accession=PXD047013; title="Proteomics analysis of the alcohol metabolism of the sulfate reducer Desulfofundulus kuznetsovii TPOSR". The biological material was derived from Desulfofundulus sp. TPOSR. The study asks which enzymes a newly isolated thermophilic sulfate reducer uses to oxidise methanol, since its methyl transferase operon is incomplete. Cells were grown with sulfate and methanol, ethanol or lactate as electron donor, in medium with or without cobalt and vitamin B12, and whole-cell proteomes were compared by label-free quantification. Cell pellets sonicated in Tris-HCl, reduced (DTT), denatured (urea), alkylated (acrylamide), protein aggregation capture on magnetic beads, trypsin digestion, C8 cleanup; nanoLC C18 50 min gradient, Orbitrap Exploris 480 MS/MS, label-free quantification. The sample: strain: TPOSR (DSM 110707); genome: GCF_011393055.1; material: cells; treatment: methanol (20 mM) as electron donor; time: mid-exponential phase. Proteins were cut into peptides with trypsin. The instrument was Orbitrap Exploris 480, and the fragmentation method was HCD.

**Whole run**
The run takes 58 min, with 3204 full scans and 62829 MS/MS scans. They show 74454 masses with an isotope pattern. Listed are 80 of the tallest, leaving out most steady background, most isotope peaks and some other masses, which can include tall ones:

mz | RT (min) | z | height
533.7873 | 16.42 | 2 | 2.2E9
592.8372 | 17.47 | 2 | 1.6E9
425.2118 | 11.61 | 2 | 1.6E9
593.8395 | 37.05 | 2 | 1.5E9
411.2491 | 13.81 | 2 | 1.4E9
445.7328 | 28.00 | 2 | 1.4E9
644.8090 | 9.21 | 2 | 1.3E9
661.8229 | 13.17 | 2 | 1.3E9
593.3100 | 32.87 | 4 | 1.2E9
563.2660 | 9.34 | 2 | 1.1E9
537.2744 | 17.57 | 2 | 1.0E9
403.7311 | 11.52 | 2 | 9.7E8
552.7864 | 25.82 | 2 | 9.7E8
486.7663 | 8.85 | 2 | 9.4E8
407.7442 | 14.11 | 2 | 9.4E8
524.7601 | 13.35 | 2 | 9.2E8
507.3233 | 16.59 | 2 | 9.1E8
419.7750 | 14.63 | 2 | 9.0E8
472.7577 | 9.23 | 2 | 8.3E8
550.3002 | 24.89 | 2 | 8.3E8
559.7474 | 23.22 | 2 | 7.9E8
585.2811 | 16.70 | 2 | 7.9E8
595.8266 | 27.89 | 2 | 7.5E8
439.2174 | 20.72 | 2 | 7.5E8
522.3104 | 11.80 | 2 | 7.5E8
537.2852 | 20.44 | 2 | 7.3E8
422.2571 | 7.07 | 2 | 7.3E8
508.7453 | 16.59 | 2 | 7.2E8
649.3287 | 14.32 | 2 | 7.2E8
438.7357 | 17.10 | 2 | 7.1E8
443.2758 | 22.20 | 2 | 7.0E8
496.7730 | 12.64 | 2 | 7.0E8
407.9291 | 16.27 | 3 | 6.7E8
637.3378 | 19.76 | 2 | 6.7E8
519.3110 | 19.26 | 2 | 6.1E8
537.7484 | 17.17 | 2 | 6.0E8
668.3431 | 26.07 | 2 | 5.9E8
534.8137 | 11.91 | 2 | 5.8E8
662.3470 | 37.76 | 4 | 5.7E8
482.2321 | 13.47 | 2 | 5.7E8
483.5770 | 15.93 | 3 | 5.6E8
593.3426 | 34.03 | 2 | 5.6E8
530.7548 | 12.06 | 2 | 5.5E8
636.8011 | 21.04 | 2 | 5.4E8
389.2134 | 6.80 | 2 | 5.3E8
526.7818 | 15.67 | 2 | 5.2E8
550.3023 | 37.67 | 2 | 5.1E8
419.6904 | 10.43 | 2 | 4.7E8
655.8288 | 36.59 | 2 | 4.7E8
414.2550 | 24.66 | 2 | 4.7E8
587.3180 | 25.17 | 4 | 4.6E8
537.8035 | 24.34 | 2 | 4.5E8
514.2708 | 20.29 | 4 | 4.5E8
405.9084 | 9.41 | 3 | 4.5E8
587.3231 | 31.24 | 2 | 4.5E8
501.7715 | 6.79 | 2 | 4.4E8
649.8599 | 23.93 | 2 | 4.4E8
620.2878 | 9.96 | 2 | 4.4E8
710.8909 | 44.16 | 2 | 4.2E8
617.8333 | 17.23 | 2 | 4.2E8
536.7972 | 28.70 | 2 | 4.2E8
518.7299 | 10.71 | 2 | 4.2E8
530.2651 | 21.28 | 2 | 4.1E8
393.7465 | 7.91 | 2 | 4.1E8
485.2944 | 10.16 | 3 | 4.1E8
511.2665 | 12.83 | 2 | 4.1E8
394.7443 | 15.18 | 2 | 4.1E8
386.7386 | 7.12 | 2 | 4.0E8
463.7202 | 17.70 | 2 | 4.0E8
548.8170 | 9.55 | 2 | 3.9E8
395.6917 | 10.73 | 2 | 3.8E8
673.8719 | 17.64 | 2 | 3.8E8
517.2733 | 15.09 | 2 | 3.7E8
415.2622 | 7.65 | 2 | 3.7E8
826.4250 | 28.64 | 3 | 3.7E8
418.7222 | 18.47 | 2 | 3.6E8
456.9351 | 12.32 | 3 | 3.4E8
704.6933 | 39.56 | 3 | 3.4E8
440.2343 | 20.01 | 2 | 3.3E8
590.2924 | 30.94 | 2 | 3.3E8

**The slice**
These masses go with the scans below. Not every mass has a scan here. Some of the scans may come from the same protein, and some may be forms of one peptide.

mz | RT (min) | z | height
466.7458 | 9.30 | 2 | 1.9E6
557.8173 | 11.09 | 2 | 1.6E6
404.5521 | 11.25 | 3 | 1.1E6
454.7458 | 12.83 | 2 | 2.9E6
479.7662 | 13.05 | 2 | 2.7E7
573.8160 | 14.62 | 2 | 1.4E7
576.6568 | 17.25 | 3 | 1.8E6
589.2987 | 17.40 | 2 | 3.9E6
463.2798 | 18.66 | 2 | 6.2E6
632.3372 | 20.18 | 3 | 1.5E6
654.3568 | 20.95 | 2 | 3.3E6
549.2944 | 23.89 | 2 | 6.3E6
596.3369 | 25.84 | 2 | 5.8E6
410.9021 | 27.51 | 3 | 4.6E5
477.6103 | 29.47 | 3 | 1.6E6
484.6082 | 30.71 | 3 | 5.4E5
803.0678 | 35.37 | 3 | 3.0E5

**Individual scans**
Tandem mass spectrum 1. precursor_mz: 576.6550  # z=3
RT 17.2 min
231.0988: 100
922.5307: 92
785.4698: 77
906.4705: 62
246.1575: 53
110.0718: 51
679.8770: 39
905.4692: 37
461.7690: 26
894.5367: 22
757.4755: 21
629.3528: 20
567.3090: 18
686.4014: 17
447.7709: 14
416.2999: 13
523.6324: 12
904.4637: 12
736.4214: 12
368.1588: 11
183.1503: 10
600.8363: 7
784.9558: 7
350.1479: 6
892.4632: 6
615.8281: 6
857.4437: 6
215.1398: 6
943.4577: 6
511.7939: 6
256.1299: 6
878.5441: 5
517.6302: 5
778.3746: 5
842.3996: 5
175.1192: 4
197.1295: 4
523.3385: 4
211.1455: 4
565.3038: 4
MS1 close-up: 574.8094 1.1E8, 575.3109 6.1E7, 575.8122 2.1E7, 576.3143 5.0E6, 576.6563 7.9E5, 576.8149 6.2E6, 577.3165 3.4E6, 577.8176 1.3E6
Assignment: TGPLTGPSTDRLDIRK at M+1 (probable)
Protein: Bifunctional purine biosynthesis protein PurH (purH, A0A1M6IV41, Desulfofundulus thermosubterraneus)
Identified fragments:
- y12^2, 679.8770
- y11^2, 629.3528
- y3, 416.2999
- y14^3, 523.6324
- y13^2, 736.4214
- y10^2, 600.8363
- y14^2, 784.9558
- b3, 256.1299

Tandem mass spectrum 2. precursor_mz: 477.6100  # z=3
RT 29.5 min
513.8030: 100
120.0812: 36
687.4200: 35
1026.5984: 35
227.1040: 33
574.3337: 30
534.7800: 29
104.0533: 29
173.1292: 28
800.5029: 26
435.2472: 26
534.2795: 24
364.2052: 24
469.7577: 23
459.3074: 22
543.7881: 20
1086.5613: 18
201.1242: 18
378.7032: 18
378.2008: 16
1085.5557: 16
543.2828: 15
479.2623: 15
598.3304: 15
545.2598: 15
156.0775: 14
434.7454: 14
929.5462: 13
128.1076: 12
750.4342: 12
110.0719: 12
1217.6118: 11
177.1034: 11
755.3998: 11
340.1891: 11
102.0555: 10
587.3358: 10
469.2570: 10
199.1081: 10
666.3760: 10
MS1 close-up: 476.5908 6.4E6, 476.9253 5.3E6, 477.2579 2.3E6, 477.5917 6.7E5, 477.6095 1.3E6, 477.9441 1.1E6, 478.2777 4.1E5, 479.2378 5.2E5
Assignment: VTGFPEILDGRVK (confident)
Protein: Bifunctional purine biosynthesis protein PurH (purH, A0A1M6IV41, Desulfofundulus thermosubterraneus)
Identified fragments:
- y9^2, 513.8030
- imm. F, 120.0812
- y6, 687.4200
- y9, 1026.5984
- int(PE), 227.1040
- y5, 574.3337
- a2, 173.1292
- y7, 800.5029
- y4, 459.3074
- b2, 201.1242
- y8, 929.5462
- int(PEI), 340.1891
- imm. E, 102.0555
- y10^2, 587.3358
- int(PE-CO), 199.1081
- y12^2, 666.3760

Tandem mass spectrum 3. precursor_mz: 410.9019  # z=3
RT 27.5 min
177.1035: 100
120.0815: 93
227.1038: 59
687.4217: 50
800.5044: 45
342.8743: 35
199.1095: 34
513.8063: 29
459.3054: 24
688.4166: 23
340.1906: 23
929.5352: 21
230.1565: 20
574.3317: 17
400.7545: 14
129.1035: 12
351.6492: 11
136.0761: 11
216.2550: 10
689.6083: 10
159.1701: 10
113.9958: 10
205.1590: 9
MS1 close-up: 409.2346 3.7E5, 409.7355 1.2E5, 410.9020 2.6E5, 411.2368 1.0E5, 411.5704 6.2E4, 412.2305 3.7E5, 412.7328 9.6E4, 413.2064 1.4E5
Against scan 2, the neutral mass is about 200.12 Da lighter. Recurring here: that scan's y4, y5, y6, y7, y8 and y9^2.
Assignment: GFPEILDGRVK (confident)
Protein: Bifunctional purine biosynthesis protein PurH (purH, A0A1M6IV41, Desulfofundulus thermosubterraneus)
Identified fragments:
- a2, 177.1035
- imm. F, 120.0815
- int(PE), 227.1038
- y6, 687.4217
- y7, 800.5044
- int(PE-CO), 199.1095
- y9^2, 513.8063
- y4, 459.3054
- int(PEI), 340.1906
- y8, 929.5352
- y4^2, 230.1565
- y5, 574.3317
- y7^2, 400.7545
- y1-H2O, 129.1035

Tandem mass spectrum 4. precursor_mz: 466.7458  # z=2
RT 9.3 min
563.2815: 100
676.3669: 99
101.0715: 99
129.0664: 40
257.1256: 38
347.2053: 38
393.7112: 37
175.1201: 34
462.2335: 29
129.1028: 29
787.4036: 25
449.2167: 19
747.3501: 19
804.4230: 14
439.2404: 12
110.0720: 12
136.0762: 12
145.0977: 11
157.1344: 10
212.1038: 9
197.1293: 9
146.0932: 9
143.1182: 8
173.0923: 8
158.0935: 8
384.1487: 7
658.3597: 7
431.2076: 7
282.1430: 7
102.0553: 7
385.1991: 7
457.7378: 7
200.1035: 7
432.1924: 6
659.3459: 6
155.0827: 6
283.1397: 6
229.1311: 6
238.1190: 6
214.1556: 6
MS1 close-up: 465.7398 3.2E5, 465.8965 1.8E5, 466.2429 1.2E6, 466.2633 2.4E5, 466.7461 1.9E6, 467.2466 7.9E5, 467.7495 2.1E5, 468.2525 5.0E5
Assignment: GAQLTDTAR (confident)
Protein: Small ribosomal subunit protein bS16 (rpsP, A0A1M6KU97, Desulfofundulus thermosubterraneus)
Identified fragments:
- y5, 563.2815
- y6, 676.3669
- a2, 101.0715
- b2, 129.0664
- b3, 257.1256
- y3, 347.2053
- y7-H2O^2, 393.7112
- y1, 175.1201
- y4, 462.2335
- y7-NH3, 787.4036
- y7, 804.4230
- int(TA-CO), 145.0977
- int(TA), 173.0923
- y1-NH3, 158.0935
- y6-H2O, 658.3597
- y5^2, 282.1430
- precursor-H2O^2, 457.7378
- int(AQ), 200.1035
- y6-NH3, 659.3459
- int(TA-H2O), 155.0827
- a3, 229.1311

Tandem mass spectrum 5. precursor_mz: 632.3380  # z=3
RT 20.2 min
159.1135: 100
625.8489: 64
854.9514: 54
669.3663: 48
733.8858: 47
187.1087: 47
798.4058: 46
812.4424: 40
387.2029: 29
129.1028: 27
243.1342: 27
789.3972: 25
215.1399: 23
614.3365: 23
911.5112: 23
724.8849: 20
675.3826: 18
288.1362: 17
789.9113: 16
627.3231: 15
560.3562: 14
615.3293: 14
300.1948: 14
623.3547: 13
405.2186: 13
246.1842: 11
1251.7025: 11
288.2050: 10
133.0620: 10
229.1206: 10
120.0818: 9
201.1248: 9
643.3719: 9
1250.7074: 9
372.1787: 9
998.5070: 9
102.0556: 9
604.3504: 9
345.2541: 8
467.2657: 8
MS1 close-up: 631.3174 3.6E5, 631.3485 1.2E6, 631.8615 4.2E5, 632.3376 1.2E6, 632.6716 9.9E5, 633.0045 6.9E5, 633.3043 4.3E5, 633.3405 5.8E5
Assignment: SVLEESPELVHDSVARK (confident)
Protein: ATP-binding protein (SAMN02745219_01082, A0A1M6E0A6, Desulfofundulus thermosubterraneus)
Identified fragments:
- a2, 159.1135
- y11^2, 625.8489
- y15^2, 854.9514
- y12^2, 669.3663
- y13^2, 733.8858
- b2, 187.1087
- y14^2, 798.4058
- y7, 812.4424
- y1-H2O, 129.1028
- int(LE), 243.1342
- y14-H2O^2, 789.3972
- int(LE-CO), 215.1399
- y8, 911.5112
- y13-H2O^2, 724.8849
- y6, 675.3826
- y5, 560.3562
- b3, 300.1948
- int(LEE), 372.1787
- imm. E, 102.0556

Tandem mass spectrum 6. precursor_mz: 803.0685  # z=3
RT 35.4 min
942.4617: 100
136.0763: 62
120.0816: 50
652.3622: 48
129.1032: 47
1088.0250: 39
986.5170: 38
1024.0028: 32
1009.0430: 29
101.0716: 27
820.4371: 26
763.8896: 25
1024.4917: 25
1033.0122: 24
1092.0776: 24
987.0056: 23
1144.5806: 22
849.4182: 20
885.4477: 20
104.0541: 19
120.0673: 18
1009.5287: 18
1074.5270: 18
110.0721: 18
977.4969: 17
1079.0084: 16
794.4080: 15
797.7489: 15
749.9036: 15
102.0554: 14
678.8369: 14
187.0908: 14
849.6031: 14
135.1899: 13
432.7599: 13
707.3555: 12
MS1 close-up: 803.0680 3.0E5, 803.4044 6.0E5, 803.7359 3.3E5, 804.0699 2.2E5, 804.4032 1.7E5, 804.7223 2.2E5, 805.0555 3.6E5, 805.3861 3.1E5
Assignment: SVNLERDYEHIGLIEDYQIT (probable)
Protein: ATP-binding protein (SAMN02745219_01082, A0A1M6E0A6, Desulfofundulus thermosubterraneus)
Identified fragments:
- b16^2, 942.4617
- imm. Y, 136.0763
- b18^2, 1088.0250
- b17^2, 1024.0028
- imm. Q, 101.0716
- b14^2, 820.4371
- b13^2, 763.8896
- b19^2, 1144.5806
- y1, 120.0673
- imm. H, 110.0721
- y8-NH3, 977.4969
- b18-H2O^2, 1079.0084
- y1-H2O, 102.0554
- b11^2, 678.8369
- b12^2, 707.3555

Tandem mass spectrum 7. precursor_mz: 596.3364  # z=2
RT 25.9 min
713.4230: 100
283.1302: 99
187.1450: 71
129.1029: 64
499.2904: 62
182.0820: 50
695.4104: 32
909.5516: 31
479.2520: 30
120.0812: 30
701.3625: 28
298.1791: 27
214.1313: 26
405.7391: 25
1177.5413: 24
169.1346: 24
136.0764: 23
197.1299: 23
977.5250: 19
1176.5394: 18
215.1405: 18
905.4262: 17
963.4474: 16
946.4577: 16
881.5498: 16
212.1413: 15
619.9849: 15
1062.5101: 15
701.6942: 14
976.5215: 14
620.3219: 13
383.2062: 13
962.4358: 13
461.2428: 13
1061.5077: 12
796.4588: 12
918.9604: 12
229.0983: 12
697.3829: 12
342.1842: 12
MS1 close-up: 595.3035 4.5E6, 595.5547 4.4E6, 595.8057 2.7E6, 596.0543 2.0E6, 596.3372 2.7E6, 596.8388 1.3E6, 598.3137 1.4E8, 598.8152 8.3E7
Assignment: TLKEAGLPVTY (confident)
Protein: Bifunctional purine biosynthesis protein PurH (purH, A0A1M6IV41, Desulfofundulus thermosubterraneus)
Identified fragments:
- b7, 713.4230
- y2, 283.1302
- a2, 187.1450
- y1, 182.0820
- b7-H2O, 695.4104
- b9, 909.5516
- y4, 479.2520
- int(PVT), 298.1791
- b8^2, 405.7391
- imm. Y, 136.0764
- b2-H2O, 197.1299
- b2, 215.1405
- a9, 881.5498
- y4-H2O, 461.2428

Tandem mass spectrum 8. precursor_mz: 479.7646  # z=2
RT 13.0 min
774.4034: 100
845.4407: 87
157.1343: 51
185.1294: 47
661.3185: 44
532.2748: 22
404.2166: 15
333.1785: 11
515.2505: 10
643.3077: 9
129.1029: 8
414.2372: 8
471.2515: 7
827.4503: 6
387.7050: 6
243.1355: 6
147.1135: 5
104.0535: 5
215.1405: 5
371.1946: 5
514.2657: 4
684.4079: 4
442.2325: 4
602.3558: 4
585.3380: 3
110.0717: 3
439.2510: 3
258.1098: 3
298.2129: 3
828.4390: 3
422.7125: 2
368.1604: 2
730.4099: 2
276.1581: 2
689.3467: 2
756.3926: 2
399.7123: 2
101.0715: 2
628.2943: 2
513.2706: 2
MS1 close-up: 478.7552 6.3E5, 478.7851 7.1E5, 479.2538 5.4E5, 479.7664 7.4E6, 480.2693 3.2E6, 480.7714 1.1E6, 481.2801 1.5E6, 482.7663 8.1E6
Assignment: IALEQAGEK (confident)
Protein: Bifunctional purine biosynthesis protein PurH (purH, A0A1M6IV41, Desulfofundulus thermosubterraneus)
Identified fragments:
- y7, 774.4034
- y8, 845.4407
- a2, 157.1343
- b2, 185.1294
- y6, 661.3185
- y5, 532.2748
- y4, 404.2166
- y3, 333.1785
- y5-NH3, 515.2505
- y6-H2O, 643.3077
- y1-H2O, 129.1029
- precursor-NH3^2, 471.2515
- y7^2, 387.7050
- int(LE), 243.1355
- y1, 147.1135
- int(LE-CO), 215.1405
- int(LEQ), 371.1946
- y5-H2O, 514.2657
- int(ALEQ), 442.2325
- int(EQ), 258.1098
- b3, 298.2129
- y2, 276.1581
- y7-H2O, 756.3926
- imm. Q, 101.0715

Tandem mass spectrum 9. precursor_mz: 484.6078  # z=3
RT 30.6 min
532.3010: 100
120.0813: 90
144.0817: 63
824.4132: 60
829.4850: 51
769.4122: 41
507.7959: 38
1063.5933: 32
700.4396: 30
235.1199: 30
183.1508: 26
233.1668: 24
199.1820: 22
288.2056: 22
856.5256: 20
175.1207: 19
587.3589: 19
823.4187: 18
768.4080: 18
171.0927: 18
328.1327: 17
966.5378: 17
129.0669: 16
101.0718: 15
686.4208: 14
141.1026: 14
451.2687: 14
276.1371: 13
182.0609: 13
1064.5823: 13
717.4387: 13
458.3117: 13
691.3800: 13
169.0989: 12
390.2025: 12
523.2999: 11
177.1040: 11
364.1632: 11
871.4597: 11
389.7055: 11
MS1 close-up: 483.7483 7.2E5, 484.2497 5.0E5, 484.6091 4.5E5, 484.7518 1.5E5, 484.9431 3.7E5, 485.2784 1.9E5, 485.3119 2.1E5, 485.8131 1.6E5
Assignment: AGFLPHEIEVIAR (confident)
Protein: HD domain-containing protein (SAMN02745219_01050, A0A1M6DXW0, Desulfofundulus thermosubterraneus)
Identified fragments:
- y9^2, 532.3010
- imm. F, 120.0813
- y7, 829.4850
- y9, 1063.5933
- y6, 700.4396
- int(PH), 235.1199
- y1, 175.1207
- y5, 587.3589
- y8, 966.5378
- b2, 129.0669
- a2, 101.0718
- b3, 276.1371
- y4, 458.3117
- y9-H2O^2, 523.2999
- int(PHE), 364.1632

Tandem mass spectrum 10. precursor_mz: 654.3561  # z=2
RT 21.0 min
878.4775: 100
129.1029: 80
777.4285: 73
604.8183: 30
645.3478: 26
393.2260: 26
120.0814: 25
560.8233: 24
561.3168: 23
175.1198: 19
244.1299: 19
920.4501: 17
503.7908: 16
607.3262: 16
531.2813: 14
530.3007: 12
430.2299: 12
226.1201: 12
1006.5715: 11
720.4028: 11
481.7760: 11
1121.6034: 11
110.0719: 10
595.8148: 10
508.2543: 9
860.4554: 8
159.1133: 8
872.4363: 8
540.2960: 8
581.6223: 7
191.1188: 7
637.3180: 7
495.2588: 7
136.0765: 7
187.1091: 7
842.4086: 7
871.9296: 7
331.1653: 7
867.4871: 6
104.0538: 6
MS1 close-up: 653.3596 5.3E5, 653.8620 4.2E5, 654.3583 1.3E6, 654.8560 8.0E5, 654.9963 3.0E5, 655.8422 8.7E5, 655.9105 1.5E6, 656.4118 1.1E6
Assignment: VSDKTGLVDFAR (confident)
Protein: Bifunctional purine biosynthesis protein PurH (purH, A0A1M6IV41, Desulfofundulus thermosubterraneus)
Identified fragments:
- y8, 878.4775
- y7, 777.4285
- y11^2, 604.8183
- precursor-H2O^2, 645.3478
- y3, 393.2260
- imm. F, 120.0814
- y1, 175.1198
- int(DK), 244.1299
- y9^2, 503.7908
- y5, 607.3262
- b5, 531.2813
- b4, 430.2299
- y9, 1006.5715
- y6, 720.4028
- y10, 1121.6034
- y11-H2O^2, 595.8148
- y4, 508.2543
- y8-H2O, 860.4554
- a2, 159.1133
- b2, 187.1091
- int(SDK), 331.1653

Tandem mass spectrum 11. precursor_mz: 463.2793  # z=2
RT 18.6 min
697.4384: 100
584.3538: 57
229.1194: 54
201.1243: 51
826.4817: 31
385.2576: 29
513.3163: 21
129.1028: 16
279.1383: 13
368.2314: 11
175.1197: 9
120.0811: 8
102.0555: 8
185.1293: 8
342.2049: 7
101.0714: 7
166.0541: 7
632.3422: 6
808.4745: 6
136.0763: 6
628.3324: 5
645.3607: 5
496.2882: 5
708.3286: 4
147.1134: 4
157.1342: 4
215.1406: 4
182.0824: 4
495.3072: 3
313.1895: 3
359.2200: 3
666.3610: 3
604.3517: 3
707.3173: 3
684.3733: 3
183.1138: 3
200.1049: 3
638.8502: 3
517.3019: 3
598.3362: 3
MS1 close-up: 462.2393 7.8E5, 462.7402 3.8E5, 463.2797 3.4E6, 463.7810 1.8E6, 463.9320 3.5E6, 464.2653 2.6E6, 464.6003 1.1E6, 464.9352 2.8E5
Assignment: VELAQPLR (confident)
Protein: Bifunctional purine biosynthesis protein PurH (purH, A0A1M6IV41, Desulfofundulus thermosubterraneus)
Identified fragments:
- y6, 697.4384
- y5, 584.3538
- b2, 229.1194
- a2, 201.1243
- y7, 826.4817
- y3, 385.2576
- y4, 513.3163
- y3-NH3, 368.2314
- y1, 175.1197
- imm. E, 102.0555
- int(LA), 185.1293
- b3, 342.2049
- imm. Q, 101.0714
- y7-H2O, 808.4745
- y4-NH3, 496.2882
- int(LA-CO), 157.1342
- y4-H2O, 495.3072
- int(LAQ), 313.1895
- int(AQ), 200.1049

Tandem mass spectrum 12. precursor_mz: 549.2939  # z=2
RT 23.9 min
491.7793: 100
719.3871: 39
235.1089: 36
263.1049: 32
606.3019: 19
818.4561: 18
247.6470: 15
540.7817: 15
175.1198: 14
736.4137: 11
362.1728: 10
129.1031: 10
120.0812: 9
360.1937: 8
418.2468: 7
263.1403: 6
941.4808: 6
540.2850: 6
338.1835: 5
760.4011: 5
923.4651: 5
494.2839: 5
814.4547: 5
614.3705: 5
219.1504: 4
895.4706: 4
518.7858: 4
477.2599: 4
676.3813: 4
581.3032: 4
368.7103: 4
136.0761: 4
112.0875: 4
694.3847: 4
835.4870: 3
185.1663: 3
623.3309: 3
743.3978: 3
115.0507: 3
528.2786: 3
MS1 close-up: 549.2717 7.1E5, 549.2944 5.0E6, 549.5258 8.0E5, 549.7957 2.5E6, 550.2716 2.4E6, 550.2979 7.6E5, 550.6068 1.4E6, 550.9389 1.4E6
Assignment: DFVLERYR (confident)
Protein: Nitrite/Sulfite reductase ferredoxin-like half domain-containing protein (SAMN02745219_00171, A0A1M6AK02, Desulfofundulus thermosubterraneus)
Identified fragments:
- y7^2, 491.7793
- y5-NH3, 719.3871
- a2, 235.1089
- b2, 263.1049
- y4-NH3, 606.3019
- y6-NH3, 818.4561
- precursor-NH3^2, 540.7817
- y1, 175.1198
- y5, 736.4137
- b3, 362.1728
- imm. F, 120.0812
- y5-NH3^2, 360.1937
- y6^2, 418.2468
- precursor-H2O^2, 540.2850
- y2, 338.1835
- b6, 760.4011
- b7, 923.4651
- y3, 494.2839
- a7, 895.4706
- y3-NH3, 477.2599
- y5^2, 368.7103
- imm. Y, 136.0761
- imm. R-NH3, 112.0875
- y6, 835.4870
- y4, 623.3309

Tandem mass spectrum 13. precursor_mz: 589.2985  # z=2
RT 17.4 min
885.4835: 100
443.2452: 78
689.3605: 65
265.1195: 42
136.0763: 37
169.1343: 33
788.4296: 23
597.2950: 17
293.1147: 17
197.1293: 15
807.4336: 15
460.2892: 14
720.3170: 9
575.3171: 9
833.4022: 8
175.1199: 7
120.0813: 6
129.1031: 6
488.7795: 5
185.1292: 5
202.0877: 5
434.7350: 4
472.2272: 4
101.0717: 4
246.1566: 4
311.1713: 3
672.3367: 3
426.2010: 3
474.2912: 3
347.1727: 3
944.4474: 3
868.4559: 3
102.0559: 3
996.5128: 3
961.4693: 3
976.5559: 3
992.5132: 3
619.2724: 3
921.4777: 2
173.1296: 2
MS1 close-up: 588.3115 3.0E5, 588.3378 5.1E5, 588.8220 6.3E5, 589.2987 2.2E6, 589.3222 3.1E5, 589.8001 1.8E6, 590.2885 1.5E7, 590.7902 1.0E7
Assignment: YEPVNDTLAR (confident)
Protein: ATP-binding protein (SAMN02745219_01082, A0A1M6E0A6, Desulfofundulus thermosubterraneus)
Identified fragments:
- y8, 885.4835
- y8^2, 443.2452
- y6, 689.3605
- a2, 265.1195
- imm. Y, 136.0763
- int(PV-CO), 169.1343
- y7, 788.4296
- b2, 293.1147
- int(PV), 197.1293
- y4, 460.2892
- y5, 575.3171
- y1, 175.1199
- int(LA), 185.1292
- y8-NH3^2, 434.7350
- y2, 246.1566
- int(PVN), 311.1713
- y6-NH3, 672.3367
- int(PVND), 426.2010
- y8-NH3, 868.4559
- imm. E, 102.0559
- y9-H2O, 996.5128

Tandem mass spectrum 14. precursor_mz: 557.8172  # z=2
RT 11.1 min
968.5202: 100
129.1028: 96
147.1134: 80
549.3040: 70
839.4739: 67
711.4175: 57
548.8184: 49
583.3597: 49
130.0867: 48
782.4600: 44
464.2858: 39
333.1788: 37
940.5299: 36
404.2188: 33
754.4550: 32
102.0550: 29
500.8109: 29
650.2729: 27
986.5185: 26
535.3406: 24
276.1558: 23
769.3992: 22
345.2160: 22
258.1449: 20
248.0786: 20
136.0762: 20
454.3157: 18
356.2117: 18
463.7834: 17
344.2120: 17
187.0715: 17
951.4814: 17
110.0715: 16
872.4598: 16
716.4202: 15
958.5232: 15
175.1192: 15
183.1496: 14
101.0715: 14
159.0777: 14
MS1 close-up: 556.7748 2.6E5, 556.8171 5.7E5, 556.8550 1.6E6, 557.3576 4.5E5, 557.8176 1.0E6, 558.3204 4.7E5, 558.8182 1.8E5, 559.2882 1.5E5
Compared with scan 8, this peptide measures about 156.11 Da heavier. The peaks in common include that scan's y1, y2, y3 and y4. Moved by the same mass: that scan's b3 to 454.3157 (b4 here).
Assignment: RIALEQAGEK (confident)
Protein: Bifunctional purine biosynthesis protein PurH (purH, A0A1M6IV41, Desulfofundulus thermosubterraneus)
Identified fragments:
- b9, 968.5202
- y1-H2O, 129.1028
- y1, 147.1134
- precursor-NH3^2, 549.3040
- b8, 839.4739
- b6, 711.4175
- precursor-H2O^2, 548.8184
- b5, 583.3597
- y1-NH3, 130.0867
- b7, 782.4600
- y3, 333.1788
- a9, 940.5299
- y4, 404.2188
- a7, 754.4550
- imm. E, 102.0550
- y2, 276.1558
- y2-H2O, 258.1449
- b4, 454.3157
- b6^2, 356.2117
- int(GE), 187.0715
- y9, 958.5232
- imm. Q, 101.0715
- int(GE-CO), 159.0777

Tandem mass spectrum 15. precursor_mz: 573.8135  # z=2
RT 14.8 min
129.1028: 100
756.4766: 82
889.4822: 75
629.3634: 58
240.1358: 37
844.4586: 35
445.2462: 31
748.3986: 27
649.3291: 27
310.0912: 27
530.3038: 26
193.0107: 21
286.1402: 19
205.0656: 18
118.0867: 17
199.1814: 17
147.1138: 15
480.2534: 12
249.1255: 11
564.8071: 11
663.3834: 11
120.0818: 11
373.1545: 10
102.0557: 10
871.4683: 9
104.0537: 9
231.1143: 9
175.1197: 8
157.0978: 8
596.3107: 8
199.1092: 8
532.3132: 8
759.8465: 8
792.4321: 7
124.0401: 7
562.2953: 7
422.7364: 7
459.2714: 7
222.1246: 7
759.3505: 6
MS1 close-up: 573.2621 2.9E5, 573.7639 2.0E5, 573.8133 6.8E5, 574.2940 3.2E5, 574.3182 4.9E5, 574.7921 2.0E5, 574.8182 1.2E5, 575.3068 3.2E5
Assignment: GVEIVSTGGTAR (confident)
Protein: Bifunctional purine biosynthesis protein PurH (purH, A0A1M6IV41, Desulfofundulus thermosubterraneus)
Identified fragments:
- a2, 129.1028
- y9-NH3, 844.4586
- y8, 748.3986
- y7, 649.3291
- b3, 286.1402
- precursor-H2O^2, 564.8071
- imm. E, 102.0557
- y1, 175.1197
- b2, 157.0978
- y6, 562.2953
- y9-NH3^2, 422.7364

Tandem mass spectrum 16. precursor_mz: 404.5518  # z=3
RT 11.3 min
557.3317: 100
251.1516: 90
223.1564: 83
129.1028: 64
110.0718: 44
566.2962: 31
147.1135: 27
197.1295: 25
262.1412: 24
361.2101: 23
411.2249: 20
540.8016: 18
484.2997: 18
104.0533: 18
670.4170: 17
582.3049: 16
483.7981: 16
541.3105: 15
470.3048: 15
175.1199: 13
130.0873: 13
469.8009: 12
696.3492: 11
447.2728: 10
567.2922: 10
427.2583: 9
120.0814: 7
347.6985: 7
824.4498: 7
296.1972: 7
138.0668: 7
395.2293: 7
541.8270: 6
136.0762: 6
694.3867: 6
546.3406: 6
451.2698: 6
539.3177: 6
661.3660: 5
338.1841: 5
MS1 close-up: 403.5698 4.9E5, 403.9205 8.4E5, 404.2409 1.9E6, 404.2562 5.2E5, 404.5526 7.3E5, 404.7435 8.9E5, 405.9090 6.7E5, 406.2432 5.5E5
Assignment: MGAKKNPFYR (probable)
Protein: Small ribosomal subunit protein bS16 (rpsP, A0A1M6KU97, Desulfofundulus thermosubterraneus)
Identified fragments:
- y9^2, 540.8016
- imm. M, 104.0533
- y4, 582.3049
- y1, 175.1199
- y5, 696.3492
- imm. F, 120.0814
- y6, 824.4498
- imm. Y, 136.0762
- y2, 338.1841
Looks chimeric with: HLPVVDK/2 at m/z 404.24, with y1 147.1135, b2 251.1516, y2 262.1412, y3 361.2101, b4 447.2728, b5 546.3406, y5 557.3317, b6 661.3660, y6 670.4170

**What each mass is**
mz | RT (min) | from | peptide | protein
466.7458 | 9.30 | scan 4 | GAQLTDTAR | rpsP
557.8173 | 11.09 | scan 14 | RIALEQAGEK | purH
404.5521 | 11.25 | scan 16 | MGAKKNPFYR | rpsP
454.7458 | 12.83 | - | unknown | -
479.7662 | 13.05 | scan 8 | IALEQAGEK | purH
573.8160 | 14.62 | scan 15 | GVEIVSTGGTAR | purH
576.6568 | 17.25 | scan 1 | TGPLTGPSTDRLDIRK at M+1 | purH
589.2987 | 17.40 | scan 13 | YEPVNDTLAR | ATP-binding protein (A0A1M6E0A6)
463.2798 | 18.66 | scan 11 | VELAQPLR | purH
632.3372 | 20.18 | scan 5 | SVLEESPELVHDSVARK | ATP-binding protein (A0A1M6E0A6)
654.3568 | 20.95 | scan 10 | VSDKTGLVDFAR | purH
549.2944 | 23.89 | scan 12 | DFVLERYR | Nitrite/Sulfite reductase ferredoxin-like half domain-containing protein (A0A1M6AK02)
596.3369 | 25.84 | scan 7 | TLKEAGLPVTY | purH
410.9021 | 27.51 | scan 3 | GFPEILDGRVK | purH
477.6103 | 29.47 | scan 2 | VTGFPEILDGRVK | purH
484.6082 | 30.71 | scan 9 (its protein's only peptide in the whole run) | AGFLPHEIEVIAR | HD domain-containing protein (A0A1M6DXW0) (rests on one peptide)
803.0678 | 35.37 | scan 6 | SVNLERDYEHIGLIEDYQIT | ATP-binding protein (A0A1M6E0A6)

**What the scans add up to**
- Scans 1, 2, 3, 7, 8, 10, 11, 14 and 15: 9 peptides of Bifunctional purine biosynthesis protein PurH (purH, A0A1M6IV41, Desulfofundulus thermosubterraneus). These scans cover residues 7-18, 24-46, 50-62, 204-211, 350-365 and 439-448 of its 510 residues.
- Scans 4 and 16: 2 peptides of Small ribosomal subunit protein bS16 (rpsP, A0A1M6KU97, Desulfofundulus thermosubterraneus). These scans cover residues 10-19 and 63-71 of its 88 residues.
- Scans 5, 6 and 13: 3 peptides of ATP-binding protein (SAMN02745219_01082, A0A1M6E0A6, Desulfofundulus thermosubterraneus). These scans cover residues 16-35, 126-135 and 599-615 of its 1134 residues.